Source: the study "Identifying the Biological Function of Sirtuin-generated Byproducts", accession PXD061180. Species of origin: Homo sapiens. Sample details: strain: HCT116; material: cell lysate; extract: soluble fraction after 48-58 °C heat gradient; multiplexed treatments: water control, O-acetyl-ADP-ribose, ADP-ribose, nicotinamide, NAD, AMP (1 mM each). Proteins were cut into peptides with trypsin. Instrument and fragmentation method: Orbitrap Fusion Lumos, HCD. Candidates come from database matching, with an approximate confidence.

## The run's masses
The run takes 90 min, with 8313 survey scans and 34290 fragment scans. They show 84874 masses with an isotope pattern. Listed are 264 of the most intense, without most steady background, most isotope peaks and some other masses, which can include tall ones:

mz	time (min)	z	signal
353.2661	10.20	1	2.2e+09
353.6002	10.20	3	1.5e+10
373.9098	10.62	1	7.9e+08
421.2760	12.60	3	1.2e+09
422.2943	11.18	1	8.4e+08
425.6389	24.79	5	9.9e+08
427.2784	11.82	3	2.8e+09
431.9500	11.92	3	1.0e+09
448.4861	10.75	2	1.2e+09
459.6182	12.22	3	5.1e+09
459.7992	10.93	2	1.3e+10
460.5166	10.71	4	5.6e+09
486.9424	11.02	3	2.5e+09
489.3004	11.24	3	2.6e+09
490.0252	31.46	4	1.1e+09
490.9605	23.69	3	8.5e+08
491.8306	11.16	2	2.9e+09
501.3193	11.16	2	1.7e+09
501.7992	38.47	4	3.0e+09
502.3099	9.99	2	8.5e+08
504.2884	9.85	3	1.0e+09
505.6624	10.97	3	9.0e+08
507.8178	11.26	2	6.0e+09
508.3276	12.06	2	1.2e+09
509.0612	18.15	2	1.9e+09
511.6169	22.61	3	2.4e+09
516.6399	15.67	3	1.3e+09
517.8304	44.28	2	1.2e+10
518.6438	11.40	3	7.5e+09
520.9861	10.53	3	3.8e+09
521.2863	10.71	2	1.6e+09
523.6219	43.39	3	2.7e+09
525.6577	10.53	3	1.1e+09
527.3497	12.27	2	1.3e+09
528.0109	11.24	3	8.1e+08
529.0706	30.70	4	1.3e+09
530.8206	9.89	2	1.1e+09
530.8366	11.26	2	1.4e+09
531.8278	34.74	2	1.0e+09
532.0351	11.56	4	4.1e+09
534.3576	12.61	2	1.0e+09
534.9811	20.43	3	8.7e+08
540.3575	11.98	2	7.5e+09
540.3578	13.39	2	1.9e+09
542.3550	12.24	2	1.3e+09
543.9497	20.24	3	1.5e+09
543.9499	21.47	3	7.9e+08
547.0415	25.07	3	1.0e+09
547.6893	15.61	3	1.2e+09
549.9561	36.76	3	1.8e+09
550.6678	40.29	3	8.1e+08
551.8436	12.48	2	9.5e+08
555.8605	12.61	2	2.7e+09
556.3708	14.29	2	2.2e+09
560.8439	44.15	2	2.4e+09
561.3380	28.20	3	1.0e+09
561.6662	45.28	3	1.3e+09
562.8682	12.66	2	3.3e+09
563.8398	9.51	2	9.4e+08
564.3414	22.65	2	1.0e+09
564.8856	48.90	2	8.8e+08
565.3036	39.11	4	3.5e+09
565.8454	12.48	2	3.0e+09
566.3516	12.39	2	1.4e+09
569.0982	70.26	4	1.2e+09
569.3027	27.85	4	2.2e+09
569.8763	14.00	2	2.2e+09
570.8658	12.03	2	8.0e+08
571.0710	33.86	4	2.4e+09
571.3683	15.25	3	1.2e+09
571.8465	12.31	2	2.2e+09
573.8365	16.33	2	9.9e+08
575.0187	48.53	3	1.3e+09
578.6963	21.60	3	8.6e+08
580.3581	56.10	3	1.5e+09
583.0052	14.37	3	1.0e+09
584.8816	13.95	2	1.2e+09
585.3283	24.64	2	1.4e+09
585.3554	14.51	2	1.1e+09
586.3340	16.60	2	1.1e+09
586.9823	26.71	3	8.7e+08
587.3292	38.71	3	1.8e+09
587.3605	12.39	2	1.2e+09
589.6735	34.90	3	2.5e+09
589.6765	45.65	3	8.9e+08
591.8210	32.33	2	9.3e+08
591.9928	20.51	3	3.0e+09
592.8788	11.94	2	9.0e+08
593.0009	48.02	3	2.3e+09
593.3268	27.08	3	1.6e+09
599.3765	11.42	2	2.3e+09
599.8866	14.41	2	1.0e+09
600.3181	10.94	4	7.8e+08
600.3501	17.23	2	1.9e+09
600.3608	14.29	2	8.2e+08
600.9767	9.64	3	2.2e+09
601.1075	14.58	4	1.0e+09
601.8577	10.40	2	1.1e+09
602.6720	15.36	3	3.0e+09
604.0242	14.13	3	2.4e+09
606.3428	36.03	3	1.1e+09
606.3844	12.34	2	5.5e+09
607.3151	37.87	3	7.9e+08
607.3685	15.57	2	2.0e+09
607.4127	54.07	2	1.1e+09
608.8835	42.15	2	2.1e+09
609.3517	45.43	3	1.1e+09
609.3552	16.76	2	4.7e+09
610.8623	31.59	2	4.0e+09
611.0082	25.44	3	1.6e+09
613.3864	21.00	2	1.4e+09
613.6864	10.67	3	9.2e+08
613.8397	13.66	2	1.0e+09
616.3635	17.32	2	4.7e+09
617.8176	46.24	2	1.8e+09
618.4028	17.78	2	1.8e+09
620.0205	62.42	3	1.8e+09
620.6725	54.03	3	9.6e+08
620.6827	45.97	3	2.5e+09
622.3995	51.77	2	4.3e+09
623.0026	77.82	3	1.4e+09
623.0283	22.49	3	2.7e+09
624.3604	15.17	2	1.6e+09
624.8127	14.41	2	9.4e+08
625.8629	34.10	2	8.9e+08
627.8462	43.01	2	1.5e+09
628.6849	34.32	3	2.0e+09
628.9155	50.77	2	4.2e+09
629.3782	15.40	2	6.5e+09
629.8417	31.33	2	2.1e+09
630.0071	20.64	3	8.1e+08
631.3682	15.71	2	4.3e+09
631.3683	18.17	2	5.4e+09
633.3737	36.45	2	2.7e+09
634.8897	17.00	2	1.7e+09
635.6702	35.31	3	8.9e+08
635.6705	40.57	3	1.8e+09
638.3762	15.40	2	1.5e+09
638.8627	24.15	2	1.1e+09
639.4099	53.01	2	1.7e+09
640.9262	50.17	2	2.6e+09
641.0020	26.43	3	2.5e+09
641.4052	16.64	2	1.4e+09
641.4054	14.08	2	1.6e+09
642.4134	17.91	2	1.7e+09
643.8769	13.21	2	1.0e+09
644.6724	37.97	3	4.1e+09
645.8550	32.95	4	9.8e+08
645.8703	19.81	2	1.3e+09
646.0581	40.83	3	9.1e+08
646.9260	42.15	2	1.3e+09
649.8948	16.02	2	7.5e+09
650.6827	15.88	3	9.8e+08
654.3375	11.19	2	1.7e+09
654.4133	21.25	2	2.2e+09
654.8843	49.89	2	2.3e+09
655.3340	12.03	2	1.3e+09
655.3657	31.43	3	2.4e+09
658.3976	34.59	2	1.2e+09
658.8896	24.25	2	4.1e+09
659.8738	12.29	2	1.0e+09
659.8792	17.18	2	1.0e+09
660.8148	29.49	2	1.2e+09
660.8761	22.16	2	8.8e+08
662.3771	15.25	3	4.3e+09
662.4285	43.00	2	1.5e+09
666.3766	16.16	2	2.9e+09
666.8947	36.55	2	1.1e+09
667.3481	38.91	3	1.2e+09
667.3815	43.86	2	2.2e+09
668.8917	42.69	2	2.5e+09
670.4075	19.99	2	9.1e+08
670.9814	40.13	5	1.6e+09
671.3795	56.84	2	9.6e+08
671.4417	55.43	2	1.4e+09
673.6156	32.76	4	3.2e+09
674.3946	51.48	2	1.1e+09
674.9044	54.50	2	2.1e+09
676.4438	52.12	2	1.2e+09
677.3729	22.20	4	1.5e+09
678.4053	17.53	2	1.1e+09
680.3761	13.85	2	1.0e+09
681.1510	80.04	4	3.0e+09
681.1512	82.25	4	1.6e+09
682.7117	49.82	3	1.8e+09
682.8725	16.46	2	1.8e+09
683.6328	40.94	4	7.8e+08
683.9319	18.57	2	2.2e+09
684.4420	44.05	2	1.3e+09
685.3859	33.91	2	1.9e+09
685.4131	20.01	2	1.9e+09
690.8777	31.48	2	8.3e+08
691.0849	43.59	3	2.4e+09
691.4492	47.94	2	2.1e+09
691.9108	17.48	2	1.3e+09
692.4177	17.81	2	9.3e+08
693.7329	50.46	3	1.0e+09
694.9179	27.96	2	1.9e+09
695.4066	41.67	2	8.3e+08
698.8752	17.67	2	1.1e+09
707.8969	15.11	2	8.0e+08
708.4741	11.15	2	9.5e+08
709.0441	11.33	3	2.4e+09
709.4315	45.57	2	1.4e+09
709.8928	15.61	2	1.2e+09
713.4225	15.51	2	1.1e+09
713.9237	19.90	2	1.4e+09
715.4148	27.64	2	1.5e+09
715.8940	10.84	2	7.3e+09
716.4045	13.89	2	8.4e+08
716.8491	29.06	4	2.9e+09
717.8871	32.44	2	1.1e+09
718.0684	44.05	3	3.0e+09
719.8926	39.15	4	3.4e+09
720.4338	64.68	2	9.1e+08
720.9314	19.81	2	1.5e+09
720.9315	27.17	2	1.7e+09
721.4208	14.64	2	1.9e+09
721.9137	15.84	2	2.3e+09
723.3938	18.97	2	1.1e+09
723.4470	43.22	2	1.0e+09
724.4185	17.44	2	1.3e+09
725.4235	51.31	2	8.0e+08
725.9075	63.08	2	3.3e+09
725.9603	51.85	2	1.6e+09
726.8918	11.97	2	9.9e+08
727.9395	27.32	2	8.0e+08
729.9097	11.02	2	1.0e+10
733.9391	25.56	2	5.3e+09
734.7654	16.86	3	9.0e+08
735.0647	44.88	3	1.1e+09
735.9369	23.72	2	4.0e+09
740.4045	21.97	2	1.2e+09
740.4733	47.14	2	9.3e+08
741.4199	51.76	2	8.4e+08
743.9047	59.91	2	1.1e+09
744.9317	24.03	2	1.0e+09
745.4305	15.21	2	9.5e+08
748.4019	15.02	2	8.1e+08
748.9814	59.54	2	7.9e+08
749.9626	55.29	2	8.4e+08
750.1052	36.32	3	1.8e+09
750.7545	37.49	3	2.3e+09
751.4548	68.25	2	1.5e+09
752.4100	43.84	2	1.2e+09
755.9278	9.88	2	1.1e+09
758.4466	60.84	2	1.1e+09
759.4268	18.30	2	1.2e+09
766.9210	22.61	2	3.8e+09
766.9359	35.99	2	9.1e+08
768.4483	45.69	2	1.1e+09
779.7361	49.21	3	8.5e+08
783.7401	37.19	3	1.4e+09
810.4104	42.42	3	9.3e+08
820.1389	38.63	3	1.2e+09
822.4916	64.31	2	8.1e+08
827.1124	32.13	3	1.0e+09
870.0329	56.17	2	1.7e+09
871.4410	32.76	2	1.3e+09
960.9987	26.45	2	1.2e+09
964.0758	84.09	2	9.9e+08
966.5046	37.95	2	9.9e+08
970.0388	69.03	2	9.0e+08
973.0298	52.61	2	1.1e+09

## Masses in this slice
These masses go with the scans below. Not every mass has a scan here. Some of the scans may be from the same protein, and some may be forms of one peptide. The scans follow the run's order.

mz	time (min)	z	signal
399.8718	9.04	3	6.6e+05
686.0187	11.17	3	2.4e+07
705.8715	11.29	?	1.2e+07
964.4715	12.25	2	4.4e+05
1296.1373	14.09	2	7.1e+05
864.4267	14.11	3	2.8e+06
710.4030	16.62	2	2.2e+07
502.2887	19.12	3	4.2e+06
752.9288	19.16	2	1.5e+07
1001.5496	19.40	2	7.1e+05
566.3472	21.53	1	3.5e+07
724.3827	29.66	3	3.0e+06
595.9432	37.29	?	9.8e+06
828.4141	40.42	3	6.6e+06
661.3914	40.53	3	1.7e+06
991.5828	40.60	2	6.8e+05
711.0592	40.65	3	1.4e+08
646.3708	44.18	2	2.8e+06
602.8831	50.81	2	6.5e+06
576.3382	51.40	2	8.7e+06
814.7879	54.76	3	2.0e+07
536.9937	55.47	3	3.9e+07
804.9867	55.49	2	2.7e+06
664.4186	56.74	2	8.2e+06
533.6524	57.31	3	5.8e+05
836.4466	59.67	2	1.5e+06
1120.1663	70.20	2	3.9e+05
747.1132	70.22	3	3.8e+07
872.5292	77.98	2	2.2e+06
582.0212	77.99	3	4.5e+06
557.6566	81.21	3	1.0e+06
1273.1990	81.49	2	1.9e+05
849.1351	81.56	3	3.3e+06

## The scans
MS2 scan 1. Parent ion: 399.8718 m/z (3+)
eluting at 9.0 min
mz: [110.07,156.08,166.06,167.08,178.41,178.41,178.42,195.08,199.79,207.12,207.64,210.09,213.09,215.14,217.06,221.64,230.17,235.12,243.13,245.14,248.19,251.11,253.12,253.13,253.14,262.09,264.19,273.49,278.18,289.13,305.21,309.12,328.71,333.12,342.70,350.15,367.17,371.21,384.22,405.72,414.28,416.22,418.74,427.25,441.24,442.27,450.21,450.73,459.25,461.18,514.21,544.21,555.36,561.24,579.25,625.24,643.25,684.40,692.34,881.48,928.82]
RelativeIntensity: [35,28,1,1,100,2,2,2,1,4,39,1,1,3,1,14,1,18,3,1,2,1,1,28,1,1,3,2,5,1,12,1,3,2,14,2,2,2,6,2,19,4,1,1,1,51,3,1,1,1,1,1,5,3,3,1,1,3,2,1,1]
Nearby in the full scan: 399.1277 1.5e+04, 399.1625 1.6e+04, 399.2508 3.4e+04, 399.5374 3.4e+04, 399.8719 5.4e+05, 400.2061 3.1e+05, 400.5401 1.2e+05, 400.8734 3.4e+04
Peak assignments: {"110.07": "immonium H", "156.08": "y_1", "215.14": "internal LE-28", "221.64": "b_1^2+", "235.12": "y_2-18", "243.13": "internal LE", "253.13": "y_2", "262.09": "internal M[Oxidation]N", "278.18": "b_2^2+", "305.21": "intact tag", "342.70": "b_3^2+", "350.15": "y_3-17", "367.17": "y_3", "414.28": "a_1", "416.22": "b_4^2+", "442.27": "b_1", "450.21": "y_4-64", "514.21": "y_4", "555.36": "b_2", "579.25": "y_5-64", "625.24": "y_5-18", "643.25": "y_5", "684.40": "b_3", "692.34": "y_6-64", "881.48": "b_5-64"}
Peptide: [TMTpro]-HLEM[Oxidation]NPH, probability 0.99
Source protein: ATP-dependent RNA helicase A (DHX9, Q08211)

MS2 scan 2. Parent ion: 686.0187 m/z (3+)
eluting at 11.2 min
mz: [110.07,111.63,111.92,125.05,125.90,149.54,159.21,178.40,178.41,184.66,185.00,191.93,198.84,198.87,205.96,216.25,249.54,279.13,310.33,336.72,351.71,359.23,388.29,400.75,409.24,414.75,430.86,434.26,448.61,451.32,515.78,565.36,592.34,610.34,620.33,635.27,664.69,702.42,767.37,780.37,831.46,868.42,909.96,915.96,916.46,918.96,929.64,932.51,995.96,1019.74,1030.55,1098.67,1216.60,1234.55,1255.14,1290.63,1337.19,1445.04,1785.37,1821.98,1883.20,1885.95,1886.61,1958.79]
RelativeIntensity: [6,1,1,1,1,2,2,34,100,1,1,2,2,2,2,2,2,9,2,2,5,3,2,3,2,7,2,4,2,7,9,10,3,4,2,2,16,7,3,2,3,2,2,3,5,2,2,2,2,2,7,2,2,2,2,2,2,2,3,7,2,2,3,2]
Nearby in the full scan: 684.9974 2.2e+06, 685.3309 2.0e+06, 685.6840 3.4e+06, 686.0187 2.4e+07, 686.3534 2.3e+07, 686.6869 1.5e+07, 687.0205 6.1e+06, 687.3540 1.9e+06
Peak assignments: {"110.07": "immonium H", "351.71": "y_3^2+", "434.26": "b_1", "451.32": "y_1", "565.36": "y_2", "592.34": "a_2", "620.33": "b_2", "664.69": "parent-64^3+", "702.42": "y_3", "767.37": "b_3", "831.46": "y_4", "868.42": "b_4", "932.51": "y_5", "1290.63": "b_8-64"}
Peptide: [TMTpro]-EWM[Oxidation]TQQTEHNK[TMTpro], probability 0.99
Source protein: ATP-dependent RNA helicase SUPV3L1, mitochondrial (SUPV3L1, Q8IYB8)

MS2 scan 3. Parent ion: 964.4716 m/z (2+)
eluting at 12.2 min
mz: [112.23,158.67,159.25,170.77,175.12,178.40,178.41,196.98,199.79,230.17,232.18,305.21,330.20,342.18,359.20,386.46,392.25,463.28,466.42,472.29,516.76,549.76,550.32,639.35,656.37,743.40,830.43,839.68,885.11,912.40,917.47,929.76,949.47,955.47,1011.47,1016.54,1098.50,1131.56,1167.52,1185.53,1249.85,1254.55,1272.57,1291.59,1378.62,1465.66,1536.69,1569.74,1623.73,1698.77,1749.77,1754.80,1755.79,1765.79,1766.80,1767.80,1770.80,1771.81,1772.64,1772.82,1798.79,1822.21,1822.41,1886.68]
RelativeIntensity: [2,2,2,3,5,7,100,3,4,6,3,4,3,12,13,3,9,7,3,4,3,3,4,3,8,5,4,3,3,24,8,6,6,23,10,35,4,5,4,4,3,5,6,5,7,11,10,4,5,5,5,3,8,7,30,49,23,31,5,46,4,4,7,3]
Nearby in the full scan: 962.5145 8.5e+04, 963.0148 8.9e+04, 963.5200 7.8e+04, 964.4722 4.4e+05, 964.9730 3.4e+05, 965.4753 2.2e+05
Peak assignments: {"175.12": "y_1", "305.21": "intact tag", "342.18": "y_3-17", "359.20": "y_3", "392.25": "b_1", "463.28": "b_2", "472.29": "y_4", "550.32": "b_3", "639.35": "y_6-17", "656.37": "y_6", "743.40": "y_7", "830.43": "y_8", "912.40": "b_6", "917.47": "y_9", "955.47": "parent-18^2+", "1011.47": "b_7", "1016.54": "y_10", "1098.50": "b_8", "1131.56": "y_11", "1167.52": "b_9-18", "1185.53": "b_9", "1254.55": "b_10-18", "1272.57": "b_10", "1291.59": "y_12", "1378.62": "y_13", "1465.66": "y_14", "1536.69": "y_15", "1569.74": "b_13"}
Peptide: [TMTpro]-SASSC[Carbamidomethyl]DVSSSPSLPSR, probability 0.99
Source protein: GATOR1 complex protein DEPDC5 (DEPDC5, O75140)

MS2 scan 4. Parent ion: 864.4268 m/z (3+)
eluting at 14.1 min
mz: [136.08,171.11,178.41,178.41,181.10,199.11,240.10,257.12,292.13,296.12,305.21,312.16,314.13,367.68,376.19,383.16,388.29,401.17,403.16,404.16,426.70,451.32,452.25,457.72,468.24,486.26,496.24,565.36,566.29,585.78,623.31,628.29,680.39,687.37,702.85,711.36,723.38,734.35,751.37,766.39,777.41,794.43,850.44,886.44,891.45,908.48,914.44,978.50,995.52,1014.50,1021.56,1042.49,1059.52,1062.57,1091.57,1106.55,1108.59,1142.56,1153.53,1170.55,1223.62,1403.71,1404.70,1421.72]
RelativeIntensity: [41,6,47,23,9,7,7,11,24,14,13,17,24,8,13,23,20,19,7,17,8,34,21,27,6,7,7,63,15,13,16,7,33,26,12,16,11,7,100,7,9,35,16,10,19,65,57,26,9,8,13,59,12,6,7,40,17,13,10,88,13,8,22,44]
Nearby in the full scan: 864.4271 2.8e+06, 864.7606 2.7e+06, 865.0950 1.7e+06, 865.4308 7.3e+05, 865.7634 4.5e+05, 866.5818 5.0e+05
Peak assignments: {"136.08": "immonium Y", "171.11": "internal PT-28", "181.10": "internal PT-18", "199.11": "internal PT", "257.12": "internal QQ", "292.13": "internal QY", "296.12": "internal PTD-18", "305.21": "intact tag", "314.13": "internal PTD", "401.17": "internal PTDS", "451.32": "y_1", "452.25": "b_1", "565.36": "y_2", "566.29": "b_2", "623.31": "b_3", "628.29": "internal PTDSLN", "680.39": "y_3", "687.37": "b_4-64", "702.85": "y_10-17^2+", "711.36": "y_10^2+", "723.38": "a_4", "734.35": "b_4-17", "751.37": "b_4", "766.39": "y_11-18^2+", "777.41": "y_4-17", "794.43": "y_4", "850.44": "b_5-64", "886.44": "a_5", "891.45": "y_5-17", "908.48": "y_5", "914.44": "b_5", "978.50": "b_6-64", "1014.50": "a_6", "1021.56": "y_6", "1042.49": "b_6", "1091.57": "y_7-17", "1106.55": "b_7-64", "1108.59": "y_7", "1142.56": "a_7", "1153.53": "b_7-17", "1170.55": "b_7", "1223.62": "y_8", "1403.71": "y_10-18", "1404.70": "y_10-17", "1421.72": "y_10"}
Peptide: [TMTpro]-M[Oxidation]NGQYQQPTDSLNNDNK[TMTpro], probability 0.99
Source protein: Ubiquitin carboxyl-terminal hydrolase 22 (USP22, Q9UPT9)

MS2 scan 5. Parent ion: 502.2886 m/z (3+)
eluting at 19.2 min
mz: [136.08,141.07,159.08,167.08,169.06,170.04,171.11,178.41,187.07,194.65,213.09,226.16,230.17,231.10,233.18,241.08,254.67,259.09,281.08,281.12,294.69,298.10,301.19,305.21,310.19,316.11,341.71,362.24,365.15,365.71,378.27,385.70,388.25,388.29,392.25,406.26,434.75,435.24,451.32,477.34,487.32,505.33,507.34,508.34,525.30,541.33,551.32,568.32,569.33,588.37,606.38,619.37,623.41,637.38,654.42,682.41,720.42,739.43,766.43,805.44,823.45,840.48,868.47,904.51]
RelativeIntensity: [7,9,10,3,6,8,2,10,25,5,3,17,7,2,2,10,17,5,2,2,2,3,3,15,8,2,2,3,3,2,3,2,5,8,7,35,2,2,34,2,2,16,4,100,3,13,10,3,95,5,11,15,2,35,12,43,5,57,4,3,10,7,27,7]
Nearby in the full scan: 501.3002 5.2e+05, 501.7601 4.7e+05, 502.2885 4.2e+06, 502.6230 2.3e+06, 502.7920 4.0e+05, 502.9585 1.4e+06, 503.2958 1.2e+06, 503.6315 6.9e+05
Peak assignments: {"136.08": "immonium Y", "159.08": "internal GE-28", "169.06": "internal GE-18", "171.11": "internal LG", "187.07": "internal GE", "226.16": "y_1^2+", "231.10": "internal EE-28", "241.08": "internal EE-18", "254.67": "y_2^2+", "259.09": "internal EE", "298.10": "internal GEE-18", "305.21": "intact tag", "310.19": "y_3-18^2+", "316.11": "internal GEE", "378.27": "a_1", "406.26": "b_1", "451.32": "y_1", "508.34": "y_2", "541.33": "a_2", "551.32": "b_2-18", "569.33": "b_2", "619.37": "y_3-18", "637.38": "y_3", "654.42": "a_3", "682.41": "b_3", "739.43": "b_4", "766.43": "y_4", "805.44": "y_5-18", "823.45": "y_5", "840.48": "a_5", "868.47": "b_5"}
Peptide: [TMTpro]-TYLGEEGK[TMTpro], probability 0.99
Source protein: N-terminal Xaa-Pro-Lys N-methyltransferase 1 (NTMT1, Q9BV86)

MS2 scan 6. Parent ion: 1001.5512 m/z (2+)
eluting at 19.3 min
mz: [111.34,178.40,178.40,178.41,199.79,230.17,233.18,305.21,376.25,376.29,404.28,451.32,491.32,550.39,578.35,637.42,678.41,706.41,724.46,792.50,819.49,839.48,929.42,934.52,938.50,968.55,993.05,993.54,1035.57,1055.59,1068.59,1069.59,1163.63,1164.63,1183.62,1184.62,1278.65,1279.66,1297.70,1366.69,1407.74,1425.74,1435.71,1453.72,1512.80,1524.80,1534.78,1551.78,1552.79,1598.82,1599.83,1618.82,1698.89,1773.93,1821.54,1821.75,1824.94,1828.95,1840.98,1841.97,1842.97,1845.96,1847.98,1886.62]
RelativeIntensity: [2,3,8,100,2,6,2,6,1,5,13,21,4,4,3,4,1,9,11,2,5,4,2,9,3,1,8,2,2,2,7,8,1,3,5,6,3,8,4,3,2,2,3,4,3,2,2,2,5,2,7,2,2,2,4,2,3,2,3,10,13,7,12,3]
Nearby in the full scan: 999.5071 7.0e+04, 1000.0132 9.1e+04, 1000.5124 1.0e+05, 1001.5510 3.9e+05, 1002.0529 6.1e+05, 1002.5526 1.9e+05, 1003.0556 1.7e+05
Peak assignments: {"305.21": "intact tag", "376.29": "a_1", "404.28": "b_1", "451.32": "y_1", "491.32": "b_2", "550.39": "y_2", "578.35": "b_3", "637.42": "y_3", "678.41": "a_4", "706.41": "b_4", "724.46": "y_4", "819.49": "b_5", "839.48": "y_5", "934.52": "b_6", "993.05": "parent-17^2+", "1035.57": "b_7", "1068.59": "y_7", "1069.59": "y_7 13C", "1163.63": "b_8", "1183.62": "y_8", "1184.62": "y_8 13C", "1278.65": "b_9", "1407.74": "y_10-17", "1551.78": "b_12", "1598.82": "y_12"}
Peptide: [TMTpro]-VSSQIDTQDSSVK[TMTpro], probability 0.99
Source protein: Zinc finger protein 239 (ZNF239, Q16600)

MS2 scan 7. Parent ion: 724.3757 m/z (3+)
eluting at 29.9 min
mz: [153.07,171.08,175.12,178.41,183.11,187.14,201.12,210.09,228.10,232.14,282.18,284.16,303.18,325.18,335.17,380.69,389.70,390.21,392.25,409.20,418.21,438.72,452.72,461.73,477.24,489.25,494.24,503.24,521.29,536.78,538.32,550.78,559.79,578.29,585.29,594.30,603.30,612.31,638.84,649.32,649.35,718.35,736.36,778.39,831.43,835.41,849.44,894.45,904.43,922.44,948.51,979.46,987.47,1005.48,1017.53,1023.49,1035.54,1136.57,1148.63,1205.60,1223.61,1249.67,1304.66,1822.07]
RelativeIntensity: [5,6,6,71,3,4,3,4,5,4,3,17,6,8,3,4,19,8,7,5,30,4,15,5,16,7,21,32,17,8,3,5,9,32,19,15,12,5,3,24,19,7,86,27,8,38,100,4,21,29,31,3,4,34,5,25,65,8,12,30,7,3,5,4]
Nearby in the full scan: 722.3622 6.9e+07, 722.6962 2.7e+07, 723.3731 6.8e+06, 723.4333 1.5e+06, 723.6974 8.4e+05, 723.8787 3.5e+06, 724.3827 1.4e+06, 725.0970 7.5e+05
Peak assignments: {"175.12": "y_1", "183.11": "internal LS-18", "201.12": "internal LS", "232.14": "y_2", "303.18": "y_3", "390.21": "y_4", "392.25": "b_1", "477.24": "y_5", "521.29": "b_2", "578.29": "y_6", "649.32": "y_7", "649.35": "b_3", "718.35": "y_8-18", "736.36": "y_8", "778.39": "b_4", "831.43": "y_9-18", "835.41": "b_5", "849.44": "y_9", "894.45": "a_6", "904.43": "b_6-18", "922.44": "b_6", "948.51": "y_10", "1005.48": "b_7-18", "1017.53": "y_11-18", "1023.49": "b_7", "1035.54": "y_11", "1136.57": "b_8", "1148.63": "y_12", "1205.60": "b_9-18", "1223.61": "b_9", "1249.67": "y_13", "1304.66": "b_10-18"}
Peptide: [TMTpro]-SEQEGSTLSVISATSSAGR, probability 0.99
Source protein: AP-5 complex subunit zeta-1 (AP5Z1, O43299)

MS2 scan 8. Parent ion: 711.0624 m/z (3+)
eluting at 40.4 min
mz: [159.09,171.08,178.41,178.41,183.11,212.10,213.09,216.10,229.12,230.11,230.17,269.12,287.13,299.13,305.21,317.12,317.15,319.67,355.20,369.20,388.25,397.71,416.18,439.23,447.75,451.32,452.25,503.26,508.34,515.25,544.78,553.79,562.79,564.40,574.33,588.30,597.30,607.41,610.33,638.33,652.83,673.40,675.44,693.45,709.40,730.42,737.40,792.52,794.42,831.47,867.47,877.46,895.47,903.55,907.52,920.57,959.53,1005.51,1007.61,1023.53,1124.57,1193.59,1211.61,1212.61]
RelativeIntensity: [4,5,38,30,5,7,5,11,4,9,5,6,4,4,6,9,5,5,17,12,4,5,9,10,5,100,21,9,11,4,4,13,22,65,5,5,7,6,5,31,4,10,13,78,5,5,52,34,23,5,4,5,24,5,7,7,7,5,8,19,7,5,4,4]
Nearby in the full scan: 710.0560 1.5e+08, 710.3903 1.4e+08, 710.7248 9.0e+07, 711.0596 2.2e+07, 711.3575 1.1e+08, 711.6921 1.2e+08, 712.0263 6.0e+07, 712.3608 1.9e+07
Peak assignments: {"159.09": "immonium W", "212.10": "internal TQ-18", "216.10": "internal SQ", "229.12": "internal VE", "230.11": "internal TQ", "269.12": "internal GTQ-18", "287.13": "internal GTQ", "299.13": "internal QTS-18", "305.21": "intact tag", "317.15": "internal QTS", "388.25": "y_4-17^2+", "451.32": "y_1", "452.25": "b_1", "564.40": "y_2", "574.33": "b_2-64", "610.33": "a_2", "638.33": "b_2", "673.40": "b_3-64", "675.44": "y_3-18", "693.45": "y_3", "709.40": "a_3", "730.42": "b_4-64", "737.40": "b_3", "792.52": "y_4", "794.42": "b_4", "831.47": "y_12-18^2+", "867.47": "a_5", "877.46": "b_5-18", "895.47": "b_5", "903.55": "y_5-17", "920.57": "y_5", "959.53": "b_6-64", "1005.51": "b_6-18", "1007.61": "y_6", "1023.53": "b_6", "1124.57": "b_7", "1193.59": "b_8-18", "1211.61": "b_8", "1212.61": "b_8 13C"}
Peptide: [TMTpro]-M[Oxidation]WVGTQTSQVEIK[TMTpro], probability 0.99
Source protein: Protein flightless-1 homolog (FLII, Q13045)

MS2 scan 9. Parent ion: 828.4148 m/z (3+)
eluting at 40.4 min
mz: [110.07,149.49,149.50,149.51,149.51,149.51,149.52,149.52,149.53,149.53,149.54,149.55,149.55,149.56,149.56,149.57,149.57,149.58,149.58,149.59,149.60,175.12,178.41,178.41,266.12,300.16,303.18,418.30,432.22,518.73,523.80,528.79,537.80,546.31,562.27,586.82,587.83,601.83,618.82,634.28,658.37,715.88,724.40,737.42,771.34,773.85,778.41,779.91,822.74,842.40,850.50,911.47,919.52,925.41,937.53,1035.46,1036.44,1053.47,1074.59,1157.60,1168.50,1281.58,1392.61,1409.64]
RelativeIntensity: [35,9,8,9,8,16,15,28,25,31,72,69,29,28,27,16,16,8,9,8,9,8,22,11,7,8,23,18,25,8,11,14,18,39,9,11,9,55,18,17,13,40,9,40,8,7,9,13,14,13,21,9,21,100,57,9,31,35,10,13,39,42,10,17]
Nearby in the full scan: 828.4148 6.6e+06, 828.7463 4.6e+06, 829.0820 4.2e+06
Peak assignments: {"110.07": "immonium H", "175.12": "y_1", "266.12": "internal HQ", "303.18": "y_2", "418.30": "b_1", "432.22": "y_3", "518.73": "y_9-17^2+", "528.79": "b_7-18^2+", "537.80": "b_7^2+", "601.83": "b_8^2+", "634.28": "y_5", "658.37": "b_9^2+", "715.88": "b_10^2+", "737.42": "b_4", "771.34": "y_6", "773.85": "y_13^2+", "779.91": "b_11^2+", "822.74": "parent-17^3+", "850.50": "b_5", "919.52": "b_6-18", "925.41": "y_8", "937.53": "b_6", "1035.46": "y_9-18", "1036.44": "y_9-17", "1053.47": "y_9", "1074.59": "b_7", "1168.50": "y_10", "1281.58": "y_11", "1392.61": "y_12-17", "1409.64": "y_12"}
Peptide: [TMTpro]-IFGDLSHQLDQPGHSDEQR, probability 0.99
Source protein: Bridging integrator 3 (BIN3, Q9NQY0)

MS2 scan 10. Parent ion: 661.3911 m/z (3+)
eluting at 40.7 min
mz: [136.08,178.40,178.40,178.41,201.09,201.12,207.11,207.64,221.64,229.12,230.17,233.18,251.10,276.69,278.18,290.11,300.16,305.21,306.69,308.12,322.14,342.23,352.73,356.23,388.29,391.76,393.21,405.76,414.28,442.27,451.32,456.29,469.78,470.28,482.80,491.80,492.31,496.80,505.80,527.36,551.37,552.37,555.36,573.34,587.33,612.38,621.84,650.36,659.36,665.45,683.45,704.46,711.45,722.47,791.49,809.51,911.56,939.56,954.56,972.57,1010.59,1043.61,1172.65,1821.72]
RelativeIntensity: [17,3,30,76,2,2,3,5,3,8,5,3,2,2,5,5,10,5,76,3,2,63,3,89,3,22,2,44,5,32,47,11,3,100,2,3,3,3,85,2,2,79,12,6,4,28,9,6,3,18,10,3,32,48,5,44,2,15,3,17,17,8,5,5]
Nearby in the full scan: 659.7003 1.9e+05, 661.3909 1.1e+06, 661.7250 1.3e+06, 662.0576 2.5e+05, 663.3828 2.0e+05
Peak assignments: {"136.08": "immonium Y", "201.09": "internal EA", "201.12": "internal VE-28", "221.64": "b_1^2+", "229.12": "internal VE", "251.10": "internal YS", "276.69": "y_2^2+", "278.18": "b_2^2+", "290.11": "internal YSG-18", "300.16": "internal VEA", "305.21": "intact tag", "306.69": "b_3^2+", "308.12": "internal YSG", "322.14": "internal AYS", "352.73": "y_4-18^2+", "356.23": "b_4^2+", "405.76": "b_5^2+", "414.28": "a_1", "442.27": "b_1", "451.32": "y_1", "470.28": "b_6^2+", "496.80": "b_7-18^2+", "505.80": "b_7^2+", "527.36": "a_2", "552.37": "y_2", "555.36": "b_2", "587.33": "b_8^2+", "612.38": "b_3", "621.84": "b_9-18^2+", "650.36": "b_10-18^2+", "659.36": "b_10^2+", "665.45": "y_3", "683.45": "a_4", "704.46": "y_4-18", "711.45": "b_4", "722.47": "y_4", "791.49": "y_5-18", "809.51": "y_5", "911.56": "a_6", "939.56": "b_6", "954.56": "y_6-18", "972.57": "y_6", "1010.59": "b_7", "1043.61": "y_7", "1172.65": "y_8"}
Peptide: [TMTpro]-HLGVVEAYSGLTK[TMTpro], probability 0.99
Source protein: ATP-dependent RNA helicase A (DHX9, Q08211)

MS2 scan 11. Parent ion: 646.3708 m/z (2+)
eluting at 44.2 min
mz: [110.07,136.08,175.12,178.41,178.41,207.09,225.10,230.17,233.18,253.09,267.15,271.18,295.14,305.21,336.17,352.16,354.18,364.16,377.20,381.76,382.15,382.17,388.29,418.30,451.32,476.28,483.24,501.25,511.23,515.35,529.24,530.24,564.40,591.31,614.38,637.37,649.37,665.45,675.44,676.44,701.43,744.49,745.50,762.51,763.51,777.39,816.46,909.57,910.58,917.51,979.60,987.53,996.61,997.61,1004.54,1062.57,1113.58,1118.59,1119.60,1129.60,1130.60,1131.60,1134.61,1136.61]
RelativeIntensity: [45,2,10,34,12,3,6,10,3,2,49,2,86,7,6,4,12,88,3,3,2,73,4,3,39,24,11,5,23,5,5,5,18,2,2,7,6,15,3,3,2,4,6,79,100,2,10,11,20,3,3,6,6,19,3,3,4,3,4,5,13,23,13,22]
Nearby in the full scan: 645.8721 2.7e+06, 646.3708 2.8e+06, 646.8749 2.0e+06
Peak assignments: {"175.12": "y_1", "271.18": "y_2-17", "305.21": "intact tag", "476.28": "y_4", "515.35": "b_2", "591.31": "y_5", "637.37": "parent-18^2+", "701.43": "b_3", "777.39": "y_6", "816.46": "b_4", "917.51": "b_5", "1004.54": "b_6"}
Peptide: [TMTpro]-PLWDTSLR, probability 0.85
Source protein: AP-5 complex subunit zeta-1 (AP5Z1, O43299)

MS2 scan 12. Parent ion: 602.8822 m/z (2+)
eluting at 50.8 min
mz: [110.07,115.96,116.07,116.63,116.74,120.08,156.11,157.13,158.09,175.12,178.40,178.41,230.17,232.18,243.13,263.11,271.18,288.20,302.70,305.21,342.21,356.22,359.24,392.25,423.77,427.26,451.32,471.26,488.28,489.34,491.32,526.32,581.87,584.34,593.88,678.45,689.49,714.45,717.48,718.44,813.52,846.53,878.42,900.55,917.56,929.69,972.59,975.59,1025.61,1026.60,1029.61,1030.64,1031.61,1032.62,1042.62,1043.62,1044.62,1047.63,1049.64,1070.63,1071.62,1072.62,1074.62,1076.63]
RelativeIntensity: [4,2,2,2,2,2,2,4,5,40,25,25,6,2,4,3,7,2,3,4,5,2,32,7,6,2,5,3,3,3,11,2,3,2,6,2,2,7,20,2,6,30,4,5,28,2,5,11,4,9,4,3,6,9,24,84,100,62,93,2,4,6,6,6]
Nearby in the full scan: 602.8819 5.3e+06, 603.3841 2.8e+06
Peak assignments: {"158.09": "y_1-17", "175.12": "y_1", "271.18": "y_2-17", "288.20": "y_2", "305.21": "intact tag", "342.21": "y_3-17", "356.22": "internal LLE", "359.24": "y_3", "392.25": "b_1", "427.26": "internal LLEA", "471.26": "y_4-17", "488.28": "y_4", "491.32": "b_2", "584.34": "y_5-17", "593.88": "parent-18^2+", "689.49": "a_4", "714.45": "y_6", "717.48": "b_4", "813.52": "y_7", "846.53": "b_5", "917.56": "b_6", "1030.64": "b_7"}
Peptide: [TMTpro]-SVLLEAIR, probability 0.99
Source protein: Actin-binding protein WASF1 (WASF1, Q92558)

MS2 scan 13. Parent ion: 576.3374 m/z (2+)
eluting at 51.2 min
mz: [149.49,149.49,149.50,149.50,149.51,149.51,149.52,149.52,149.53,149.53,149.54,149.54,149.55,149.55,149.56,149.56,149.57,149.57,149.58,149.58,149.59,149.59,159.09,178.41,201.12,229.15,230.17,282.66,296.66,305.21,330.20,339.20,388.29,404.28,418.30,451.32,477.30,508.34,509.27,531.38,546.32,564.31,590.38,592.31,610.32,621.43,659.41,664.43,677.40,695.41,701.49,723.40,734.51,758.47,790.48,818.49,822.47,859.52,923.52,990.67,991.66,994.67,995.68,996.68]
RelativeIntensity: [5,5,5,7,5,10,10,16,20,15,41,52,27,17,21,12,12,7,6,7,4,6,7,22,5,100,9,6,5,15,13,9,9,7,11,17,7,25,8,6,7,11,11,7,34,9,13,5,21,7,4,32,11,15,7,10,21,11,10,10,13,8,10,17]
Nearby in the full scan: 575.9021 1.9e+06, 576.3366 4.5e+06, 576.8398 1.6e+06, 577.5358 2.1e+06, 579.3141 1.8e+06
Peak assignments: {"229.15": "y_2", "305.21": "intact tag", "330.20": "y_3", "509.27": "b_2", "546.32": "b_3-64", "592.31": "b_3-18", "610.32": "b_3", "659.41": "b_4-64", "695.41": "a_4", "723.40": "b_4", "758.47": "b_5-64", "822.47": "b_5", "859.52": "b_6-64", "923.52": "b_6"}
Peptide: [TMTpro]-GM[Oxidation]TLVTPL, probability 0.98
Source protein: ATP-dependent RNA helicase A (DHX9, Q08211)

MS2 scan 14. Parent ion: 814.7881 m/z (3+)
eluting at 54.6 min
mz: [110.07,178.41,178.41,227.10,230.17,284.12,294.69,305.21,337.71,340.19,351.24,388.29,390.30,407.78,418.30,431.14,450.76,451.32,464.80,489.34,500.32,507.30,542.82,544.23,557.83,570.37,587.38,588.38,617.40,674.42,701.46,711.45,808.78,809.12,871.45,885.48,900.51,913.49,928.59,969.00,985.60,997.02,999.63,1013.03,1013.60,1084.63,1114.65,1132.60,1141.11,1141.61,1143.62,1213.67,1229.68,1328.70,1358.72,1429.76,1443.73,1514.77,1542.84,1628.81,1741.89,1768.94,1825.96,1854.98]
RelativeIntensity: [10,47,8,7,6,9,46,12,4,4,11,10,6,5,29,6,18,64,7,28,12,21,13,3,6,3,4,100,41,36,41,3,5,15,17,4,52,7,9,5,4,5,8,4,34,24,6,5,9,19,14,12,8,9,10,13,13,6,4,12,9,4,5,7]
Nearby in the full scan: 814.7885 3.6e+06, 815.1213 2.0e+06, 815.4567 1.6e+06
Peak assignments: {"110.07": "immonium H", "227.10": "internal PE", "284.12": "internal GPE", "294.69": "y_2^2+", "305.21": "intact tag", "340.19": "internal PEL", "351.24": "y_3^2+", "390.30": "a_1", "407.78": "y_4^2+", "418.30": "b_1", "431.14": "internal AEDD", "451.32": "y_1", "464.80": "y_5^2+", "489.34": "b_2", "500.32": "y_6^2+", "557.83": "y_7^2+", "570.37": "y_2-18", "588.38": "y_2", "617.40": "b_3", "674.42": "b_4", "701.46": "y_3", "808.78": "parent-18^3+", "809.12": "parent-17^3+", "900.51": "b_6", "913.49": "y_14^2+", "928.59": "y_5", "969.00": "y_15-17^2+", "985.60": "a_7", "999.63": "y_6", "1013.03": "y_16^2+", "1013.60": "b_7", "1084.63": "b_8", "1114.65": "y_7", "1213.67": "b_9", "1229.68": "y_8", "1328.70": "b_10", "1358.72": "y_9", "1429.76": "y_10", "1443.73": "b_11", "1514.77": "b_12", "1542.84": "y_11", "1628.81": "b_13", "1741.89": "b_14", "1768.94": "y_13", "1825.96": "y_14", "1854.98": "b_15"}
Peptide: [TMTpro]-LAQGPELAEDDANLLHK[TMTpro], probability 0.99
Source protein: Actin-binding protein WASF1 (WASF1, Q92558)

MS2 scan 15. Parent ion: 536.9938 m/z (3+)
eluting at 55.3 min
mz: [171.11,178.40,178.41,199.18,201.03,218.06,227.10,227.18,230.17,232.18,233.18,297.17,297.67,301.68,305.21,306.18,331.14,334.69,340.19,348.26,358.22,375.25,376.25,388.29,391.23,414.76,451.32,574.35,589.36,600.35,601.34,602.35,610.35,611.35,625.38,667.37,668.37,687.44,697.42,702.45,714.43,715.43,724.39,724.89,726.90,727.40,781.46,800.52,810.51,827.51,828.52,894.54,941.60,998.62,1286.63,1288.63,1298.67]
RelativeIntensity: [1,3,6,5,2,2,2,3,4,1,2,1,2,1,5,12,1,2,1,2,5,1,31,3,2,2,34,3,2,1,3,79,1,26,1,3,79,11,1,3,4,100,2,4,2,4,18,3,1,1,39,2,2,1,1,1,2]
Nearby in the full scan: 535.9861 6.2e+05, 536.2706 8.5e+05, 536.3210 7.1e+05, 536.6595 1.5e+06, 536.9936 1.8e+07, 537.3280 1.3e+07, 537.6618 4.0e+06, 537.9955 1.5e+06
Peak assignments: {"171.11": "internal LG", "199.18": "internal IL-28", "218.06": "internal GC[Carbamidomethyl]", "227.10": "internal PE", "227.18": "internal IL", "297.67": "y_2-17^2+", "305.21": "intact tag", "306.18": "y_2^2+", "331.14": "internal LGC[Carbamidomethyl]", "334.69": "y_3^2+", "340.19": "internal PEI", "348.26": "a_1", "376.25": "b_1", "391.23": "y_4^2+", "451.32": "y_1", "574.35": "a_3", "602.35": "b_3", "611.35": "y_2", "668.37": "y_3", "687.44": "a_4", "697.42": "b_4-18", "715.43": "b_4", "781.46": "y_4", "800.52": "a_5", "810.51": "b_5-18", "828.52": "b_5", "894.54": "y_5", "941.60": "b_6", "998.62": "b_7"}
Peptide: [TMTpro]-APEILLGC[Carbamidomethyl]K[TMTpro], probability 0.99
Source protein: Cyclin-dependent kinase 2 (CDK2, P24941)

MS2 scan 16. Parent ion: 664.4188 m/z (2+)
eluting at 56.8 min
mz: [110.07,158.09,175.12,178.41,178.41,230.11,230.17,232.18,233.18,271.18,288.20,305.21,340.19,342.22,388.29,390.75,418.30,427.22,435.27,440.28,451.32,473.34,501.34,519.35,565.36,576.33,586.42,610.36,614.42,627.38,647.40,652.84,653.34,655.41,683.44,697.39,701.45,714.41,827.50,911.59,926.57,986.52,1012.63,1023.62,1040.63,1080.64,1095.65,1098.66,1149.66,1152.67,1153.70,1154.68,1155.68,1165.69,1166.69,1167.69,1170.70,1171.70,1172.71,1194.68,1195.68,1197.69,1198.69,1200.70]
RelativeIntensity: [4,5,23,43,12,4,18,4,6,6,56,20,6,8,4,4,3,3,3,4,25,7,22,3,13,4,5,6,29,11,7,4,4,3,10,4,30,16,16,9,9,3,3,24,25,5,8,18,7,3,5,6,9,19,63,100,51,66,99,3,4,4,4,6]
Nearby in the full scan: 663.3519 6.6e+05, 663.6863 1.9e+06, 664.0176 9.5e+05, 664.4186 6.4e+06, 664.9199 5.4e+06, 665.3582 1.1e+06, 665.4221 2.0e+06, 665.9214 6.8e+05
Peak assignments: {"158.09": "y_1-17", "175.12": "y_1", "271.18": "y_2-17", "288.20": "y_2", "305.21": "intact tag", "340.19": "internal PLE", "427.22": "internal SPLE", "473.34": "a_2", "501.34": "b_2", "586.42": "a_3", "610.36": "y_5-17", "614.42": "b_3", "627.38": "y_5", "655.41": "parent-18^2+", "683.44": "b_4-18", "697.39": "y_6-17", "701.45": "b_4", "714.41": "y_6", "827.50": "y_7", "911.59": "b_6", "926.57": "y_8", "1012.63": "a_7", "1040.63": "b_7"}
Peptide: [TMTpro]-PVISPLELR, probability 0.99
Source protein: Serine/threonine-protein kinase N2 (PKN2, Q16513)

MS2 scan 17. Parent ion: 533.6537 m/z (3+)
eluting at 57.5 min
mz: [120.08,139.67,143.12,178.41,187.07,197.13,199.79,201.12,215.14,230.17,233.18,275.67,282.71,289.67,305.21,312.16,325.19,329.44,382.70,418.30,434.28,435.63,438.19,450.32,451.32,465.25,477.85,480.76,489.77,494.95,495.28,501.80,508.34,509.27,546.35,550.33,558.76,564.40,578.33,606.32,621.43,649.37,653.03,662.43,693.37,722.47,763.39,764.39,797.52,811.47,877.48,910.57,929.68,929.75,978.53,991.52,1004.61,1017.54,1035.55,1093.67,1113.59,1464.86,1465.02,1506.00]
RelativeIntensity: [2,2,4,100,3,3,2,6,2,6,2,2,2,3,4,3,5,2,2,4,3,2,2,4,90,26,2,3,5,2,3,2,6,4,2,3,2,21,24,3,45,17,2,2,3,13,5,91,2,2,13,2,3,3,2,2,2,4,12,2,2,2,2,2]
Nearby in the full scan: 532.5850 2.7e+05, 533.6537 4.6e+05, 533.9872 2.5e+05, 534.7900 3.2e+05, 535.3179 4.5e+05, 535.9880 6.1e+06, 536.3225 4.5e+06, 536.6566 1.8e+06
Peak assignments: {"187.07": "internal AD", "197.13": "internal LT-18", "215.14": "internal LT", "282.71": "y_2^2+", "305.21": "intact tag", "451.32": "y_1", "465.25": "b_1", "550.33": "a_2", "564.40": "y_2", "578.33": "b_2", "621.43": "y_3", "649.37": "b_3", "722.47": "y_4", "764.39": "b_4", "877.48": "b_5", "978.53": "b_6", "1017.54": "b_7-18", "1035.55": "b_7"}
Peptide: [TMTpro]-C[Carbamidomethyl]LADLTGIK[TMTpro], probability 0.99
Source protein: Mediator of RNA polymerase II transcription subunit 13 (MED13, Q9UHV7)

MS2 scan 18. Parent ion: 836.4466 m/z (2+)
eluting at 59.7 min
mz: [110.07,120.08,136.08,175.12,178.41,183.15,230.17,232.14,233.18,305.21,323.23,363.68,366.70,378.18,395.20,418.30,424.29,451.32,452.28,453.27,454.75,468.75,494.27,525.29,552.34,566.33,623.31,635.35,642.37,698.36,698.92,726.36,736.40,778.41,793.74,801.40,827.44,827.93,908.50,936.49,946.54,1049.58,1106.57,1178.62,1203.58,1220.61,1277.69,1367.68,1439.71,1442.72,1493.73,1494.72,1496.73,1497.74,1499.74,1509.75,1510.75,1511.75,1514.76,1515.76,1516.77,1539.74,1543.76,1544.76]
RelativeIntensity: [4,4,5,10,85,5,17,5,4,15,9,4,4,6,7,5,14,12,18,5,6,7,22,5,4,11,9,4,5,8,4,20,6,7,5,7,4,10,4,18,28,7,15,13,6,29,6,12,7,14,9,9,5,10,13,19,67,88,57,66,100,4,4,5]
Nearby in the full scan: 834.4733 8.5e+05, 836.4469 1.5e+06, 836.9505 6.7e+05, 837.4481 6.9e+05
Peak assignments: {"120.08": "immonium F", "136.08": "immonium Y", "175.12": "y_1", "232.14": "y_2", "305.21": "intact tag", "378.18": "y_3-17", "395.20": "y_3", "424.29": "a_1", "452.28": "b_1", "453.27": "internal PIIE", "494.27": "y_4", "552.34": "internal PIIEV", "566.33": "b_2", "623.31": "y_5", "698.36": "a_3", "726.36": "b_3", "736.40": "y_6", "827.44": "parent-18^2+", "827.93": "parent-17^2+", "908.50": "a_5", "936.49": "b_5", "946.54": "y_8", "1049.58": "b_6", "1106.57": "y_9", "1178.62": "b_7", "1203.58": "y_10-17", "1220.61": "y_10", "1277.69": "b_8"}
Peptide: [TMTpro]-FNC[Carbamidomethyl]PIIEVYGR, probability 0.99
Source protein: ATP-dependent RNA helicase A (DHX9, Q08211)

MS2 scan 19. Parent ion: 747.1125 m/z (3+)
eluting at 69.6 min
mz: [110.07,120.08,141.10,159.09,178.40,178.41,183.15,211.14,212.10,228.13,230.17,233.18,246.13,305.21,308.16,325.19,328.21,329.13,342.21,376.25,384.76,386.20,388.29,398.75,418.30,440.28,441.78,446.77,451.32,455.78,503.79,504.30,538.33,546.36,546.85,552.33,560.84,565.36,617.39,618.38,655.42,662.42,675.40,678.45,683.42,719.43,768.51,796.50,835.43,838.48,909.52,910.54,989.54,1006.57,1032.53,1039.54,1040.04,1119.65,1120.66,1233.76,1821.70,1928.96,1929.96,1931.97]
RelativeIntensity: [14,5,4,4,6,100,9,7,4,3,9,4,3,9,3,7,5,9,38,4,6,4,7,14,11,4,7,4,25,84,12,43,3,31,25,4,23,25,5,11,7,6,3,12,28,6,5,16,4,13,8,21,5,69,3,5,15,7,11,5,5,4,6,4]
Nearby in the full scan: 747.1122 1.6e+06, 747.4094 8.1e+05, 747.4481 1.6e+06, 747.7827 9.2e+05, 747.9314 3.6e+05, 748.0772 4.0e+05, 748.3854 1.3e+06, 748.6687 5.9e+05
Peak assignments: {"110.07": "immonium H", "183.15": "internal PL-28", "211.14": "internal PL", "212.10": "internal NP", "228.13": "internal IN", "305.21": "intact tag", "325.19": "internal INP", "329.13": "internal PAC[Carbamidomethyl]", "342.21": "b_3^2+", "398.75": "b_4^2+", "418.30": "b_1", "446.77": "b_5-18^2+", "451.32": "y_1", "455.78": "b_5^2+", "503.79": "y_6^2+", "504.30": "b_6^2+", "546.36": "b_2", "552.33": "b_7-17^2+", "560.84": "b_7^2+", "565.36": "y_2", "617.39": "b_8^2+", "655.42": "a_3", "678.45": "y_3", "683.42": "b_3", "768.51": "a_4", "796.50": "b_4", "838.48": "y_4", "909.52": "y_5", "910.54": "b_5", "989.54": "y_6-17", "1006.57": "y_6", "1119.65": "y_7", "1233.76": "b_8"}
Peptide: [TMTpro]-LQHINPLLPAC[Carbamidomethyl]LNK[TMTpro], probability 0.99
Source protein: Mini-chromosome maintenance complex-binding protein (MCMBP, Q9BTE3)

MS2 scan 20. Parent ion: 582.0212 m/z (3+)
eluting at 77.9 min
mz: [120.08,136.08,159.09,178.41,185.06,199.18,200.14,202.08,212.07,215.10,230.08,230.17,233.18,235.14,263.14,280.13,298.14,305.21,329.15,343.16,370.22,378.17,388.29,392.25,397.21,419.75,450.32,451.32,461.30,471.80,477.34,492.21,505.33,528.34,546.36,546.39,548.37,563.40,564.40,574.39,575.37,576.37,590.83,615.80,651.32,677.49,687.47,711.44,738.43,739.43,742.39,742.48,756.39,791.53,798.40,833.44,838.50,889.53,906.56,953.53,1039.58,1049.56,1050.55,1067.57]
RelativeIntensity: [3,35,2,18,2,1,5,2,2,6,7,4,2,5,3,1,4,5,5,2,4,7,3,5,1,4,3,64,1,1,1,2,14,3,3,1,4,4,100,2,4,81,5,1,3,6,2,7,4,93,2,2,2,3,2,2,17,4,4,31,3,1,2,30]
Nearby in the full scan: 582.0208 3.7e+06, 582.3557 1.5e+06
Peak assignments: {"136.08": "immonium Y", "202.08": "internal DN-28", "215.10": "internal VD", "230.08": "internal DN", "235.14": "internal YV-28", "263.14": "internal YV", "305.21": "intact tag", "329.15": "internal VDN", "343.16": "internal DNI", "378.17": "internal YVD", "392.25": "b_1", "451.32": "y_1", "477.34": "a_2", "492.21": "internal YVDN", "505.33": "b_2", "546.39": "y_2-18", "548.37": "a_3", "564.40": "y_2", "576.37": "b_3", "677.49": "y_3", "711.44": "a_4", "739.43": "b_4", "791.53": "y_4", "838.50": "b_5", "889.53": "y_5-17", "906.56": "y_5", "953.53": "b_6", "1039.58": "a_7", "1049.56": "b_7-18", "1050.55": "b_7-17", "1067.57": "b_7"}
Peptide: [TMTpro]-SLAYVDNILK[TMTpro], probability 0.99
Source protein: Serine/threonine-protein kinase N2 (PKN2, Q16513)

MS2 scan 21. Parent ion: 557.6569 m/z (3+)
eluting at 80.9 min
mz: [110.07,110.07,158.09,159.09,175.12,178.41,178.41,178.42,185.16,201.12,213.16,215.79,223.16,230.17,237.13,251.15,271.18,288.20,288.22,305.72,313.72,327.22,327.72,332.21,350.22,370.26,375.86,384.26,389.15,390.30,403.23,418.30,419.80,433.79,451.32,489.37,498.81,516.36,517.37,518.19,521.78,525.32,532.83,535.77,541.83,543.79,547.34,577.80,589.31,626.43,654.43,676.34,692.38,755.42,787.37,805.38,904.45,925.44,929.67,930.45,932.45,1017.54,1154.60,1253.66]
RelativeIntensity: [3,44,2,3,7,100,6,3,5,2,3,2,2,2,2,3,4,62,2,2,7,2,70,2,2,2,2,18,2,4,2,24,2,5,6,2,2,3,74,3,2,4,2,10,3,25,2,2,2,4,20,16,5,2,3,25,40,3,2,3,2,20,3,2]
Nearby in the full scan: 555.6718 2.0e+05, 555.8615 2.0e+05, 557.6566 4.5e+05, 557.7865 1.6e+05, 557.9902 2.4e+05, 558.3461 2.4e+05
Peak assignments: {"110.07": "immonium H", "158.09": "y_1-17", "159.09": "immonium W", "175.12": "y_1", "185.16": "internal LV-28", "213.16": "internal LV", "223.16": "internal HL-28", "237.13": "internal VH", "251.15": "internal HL", "271.18": "y_2-17", "288.20": "y_2", "327.72": "b_3^2+", "350.22": "internal VHL", "384.26": "b_4^2+", "389.15": "internal SWD", "390.30": "a_1", "403.23": "y_3", "418.30": "b_1", "433.79": "b_5^2+", "489.37": "a_2", "517.37": "b_2", "518.19": "internal ESWD", "532.83": "b_7-18^2+", "541.83": "b_7^2+", "577.80": "y_9^2+", "589.31": "y_4", "626.43": "a_3", "654.43": "b_3", "676.34": "y_5", "692.38": "b_9^2+", "787.37": "y_6-18", "805.38": "y_6", "904.45": "y_7", "1017.54": "y_8", "1154.60": "y_9", "1253.66": "y_10"}
Peptide: [TMTpro]-LVHLVESWDLR, probability 0.99
Source protein: Maestro heat-like repeat-containing protein family member 1 (MROH1, Q8NDA8)

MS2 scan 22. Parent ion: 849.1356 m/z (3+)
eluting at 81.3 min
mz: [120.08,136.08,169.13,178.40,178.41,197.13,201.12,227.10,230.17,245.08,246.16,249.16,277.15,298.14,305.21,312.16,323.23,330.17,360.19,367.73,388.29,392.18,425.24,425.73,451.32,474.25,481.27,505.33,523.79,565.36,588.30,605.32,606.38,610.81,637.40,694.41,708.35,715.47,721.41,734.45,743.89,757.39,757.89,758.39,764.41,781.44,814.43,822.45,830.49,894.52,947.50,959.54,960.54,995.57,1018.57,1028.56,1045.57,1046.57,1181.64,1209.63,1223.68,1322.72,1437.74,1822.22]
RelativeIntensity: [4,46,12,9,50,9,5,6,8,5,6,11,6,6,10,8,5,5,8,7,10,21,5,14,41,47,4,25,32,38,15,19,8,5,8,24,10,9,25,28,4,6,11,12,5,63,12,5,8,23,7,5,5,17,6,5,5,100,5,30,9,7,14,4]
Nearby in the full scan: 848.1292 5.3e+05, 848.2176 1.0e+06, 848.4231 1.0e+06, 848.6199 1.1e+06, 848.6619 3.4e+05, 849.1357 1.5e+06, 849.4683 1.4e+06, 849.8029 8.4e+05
Peak assignments: {"136.08": "immonium Y", "169.13": "internal PV-28", "197.13": "internal PV", "201.12": "internal VT", "227.10": "internal EP", "245.08": "internal DE", "249.16": "internal YI-28", "277.15": "internal YI", "305.21": "intact tag", "312.16": "internal DLT-18", "330.17": "internal DLT", "360.19": "internal PVY", "392.18": "internal YID", "451.32": "y_1", "505.33": "b_2", "565.36": "y_2", "588.30": "internal PVYID", "606.38": "b_3", "694.41": "y_3", "721.41": "b_4", "764.41": "y_4-17", "781.44": "y_4", "894.52": "y_5", "947.50": "b_6", "995.57": "y_6", "1018.57": "a_7", "1028.56": "b_7-18", "1046.57": "b_7", "1181.64": "a_8", "1209.63": "b_8", "1223.68": "y_8", "1322.72": "b_9", "1437.74": "b_10"}
Peptide: [TMTpro]-TVTDEPVYIDLTLSENK[TMTpro], probability 0.99
Source protein: WD repeat-containing protein 43 (WDR43, Q15061)

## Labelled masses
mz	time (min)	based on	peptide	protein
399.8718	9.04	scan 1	[TMTpro]-HLEM[Oxidation]NPH	DHX9
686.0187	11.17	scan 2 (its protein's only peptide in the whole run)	[TMTpro]-EWM[Oxidation]TQQTEHNK[TMTpro]	SUPV3L1 (rests on one peptide)
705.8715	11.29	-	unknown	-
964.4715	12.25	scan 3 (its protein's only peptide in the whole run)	[TMTpro]-SASSC[Carbamidomethyl]DVSSSPSLPSR	DEPDC5 (rests on one peptide)
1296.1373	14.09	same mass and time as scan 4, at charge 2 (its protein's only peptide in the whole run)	[TMTpro]-M[Oxidation]NGQYQQPTDSLNNDNK[TMTpro]	USP22 (rests on one peptide)
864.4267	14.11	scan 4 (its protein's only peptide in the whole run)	[TMTpro]-M[Oxidation]NGQYQQPTDSLNNDNK[TMTpro]	USP22 (rests on one peptide)
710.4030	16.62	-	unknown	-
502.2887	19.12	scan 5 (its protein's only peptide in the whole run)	[TMTpro]-TYLGEEGK[TMTpro]	NTMT1 (rests on one peptide)
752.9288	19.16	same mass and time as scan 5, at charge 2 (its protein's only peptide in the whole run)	[TMTpro]-TYLGEEGK[TMTpro]	NTMT1 (rests on one peptide)
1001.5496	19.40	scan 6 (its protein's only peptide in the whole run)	[TMTpro]-VSSQIDTQDSSVK[TMTpro]	ZNF239 (rests on one peptide)
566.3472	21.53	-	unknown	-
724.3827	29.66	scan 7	[TMTpro]-SEQEGSTLSVISATSSAGR	AP5Z1
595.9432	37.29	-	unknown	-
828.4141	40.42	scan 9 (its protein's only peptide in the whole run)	[TMTpro]-IFGDLSHQLDQPGHSDEQR	BIN3 (rests on one peptide)
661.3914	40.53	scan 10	[TMTpro]-HLGVVEAYSGLTK[TMTpro]	DHX9
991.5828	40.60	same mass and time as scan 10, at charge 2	[TMTpro]-HLGVVEAYSGLTK[TMTpro]	DHX9
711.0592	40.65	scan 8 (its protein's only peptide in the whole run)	[TMTpro]-M[Oxidation]WVGTQTSQVEIK[TMTpro]	FLII (rests on one peptide)
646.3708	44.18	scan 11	[TMTpro]-PLWDTSLR	AP5Z1
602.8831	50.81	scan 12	[TMTpro]-SVLLEAIR	WASF1
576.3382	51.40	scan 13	[TMTpro]-GM[Oxidation]TLVTPL	DHX9
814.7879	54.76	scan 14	[TMTpro]-LAQGPELAEDDANLLHK[TMTpro]	WASF1
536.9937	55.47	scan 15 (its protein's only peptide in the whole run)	[TMTpro]-APEILLGC[Carbamidomethyl]K[TMTpro]	CDK2 (rests on one peptide)
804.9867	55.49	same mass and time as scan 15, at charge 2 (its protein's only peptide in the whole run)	[TMTpro]-APEILLGC[Carbamidomethyl]K[TMTpro]	CDK2 (rests on one peptide)
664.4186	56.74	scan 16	[TMTpro]-PVISPLELR	PKN2
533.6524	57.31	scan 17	[TMTpro]-C[Carbamidomethyl]LADLTGIK[TMTpro]	MED13
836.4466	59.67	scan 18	[TMTpro]-FNC[Carbamidomethyl]PIIEVYGR	DHX9
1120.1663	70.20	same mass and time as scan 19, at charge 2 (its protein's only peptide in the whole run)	[TMTpro]-LQHINPLLPAC[Carbamidomethyl]LNK[TMTpro]	MCMBP (rests on one peptide)
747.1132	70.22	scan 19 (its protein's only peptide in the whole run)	[TMTpro]-LQHINPLLPAC[Carbamidomethyl]LNK[TMTpro]	MCMBP (rests on one peptide)
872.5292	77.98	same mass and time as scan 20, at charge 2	[TMTpro]-SLAYVDNILK[TMTpro]	PKN2
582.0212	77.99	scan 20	[TMTpro]-SLAYVDNILK[TMTpro]	PKN2
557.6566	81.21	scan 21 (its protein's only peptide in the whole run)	[TMTpro]-LVHLVESWDLR	MROH1 (rests on one peptide)
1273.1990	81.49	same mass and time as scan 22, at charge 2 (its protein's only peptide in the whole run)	[TMTpro]-TVTDEPVYIDLTLSENK[TMTpro]	WDR43 (rests on one peptide)
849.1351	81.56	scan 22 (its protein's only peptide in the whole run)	[TMTpro]-TVTDEPVYIDLTLSENK[TMTpro]	WDR43 (rests on one peptide)

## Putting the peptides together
- Scans 1, 10, 13 and 18: 4 peptides of ATP-dependent RNA helicase A (DHX9, Q08211). These scans cover residues 252-264, 556-566, 669-675 and 1058-1065 of its 1270 residues.
- Scans 7 and 11: 2 peptides of AP-5 complex subunit zeta-1 (AP5Z1, O43299). These scans cover residues 267-285 and 494-501 of its 807 residues.
- Scans 12 and 14: 2 peptides of Actin-binding protein WASF1 (WASF1, Q92558). These scans cover residues 207-223 and 499-506 of its 559 residues.
- Scans 16 and 20: 2 peptides of Serine/threonine-protein kinase N2 (PKN2, Q16513). These scans cover residues 78-87 and 210-218 of its 984 residues.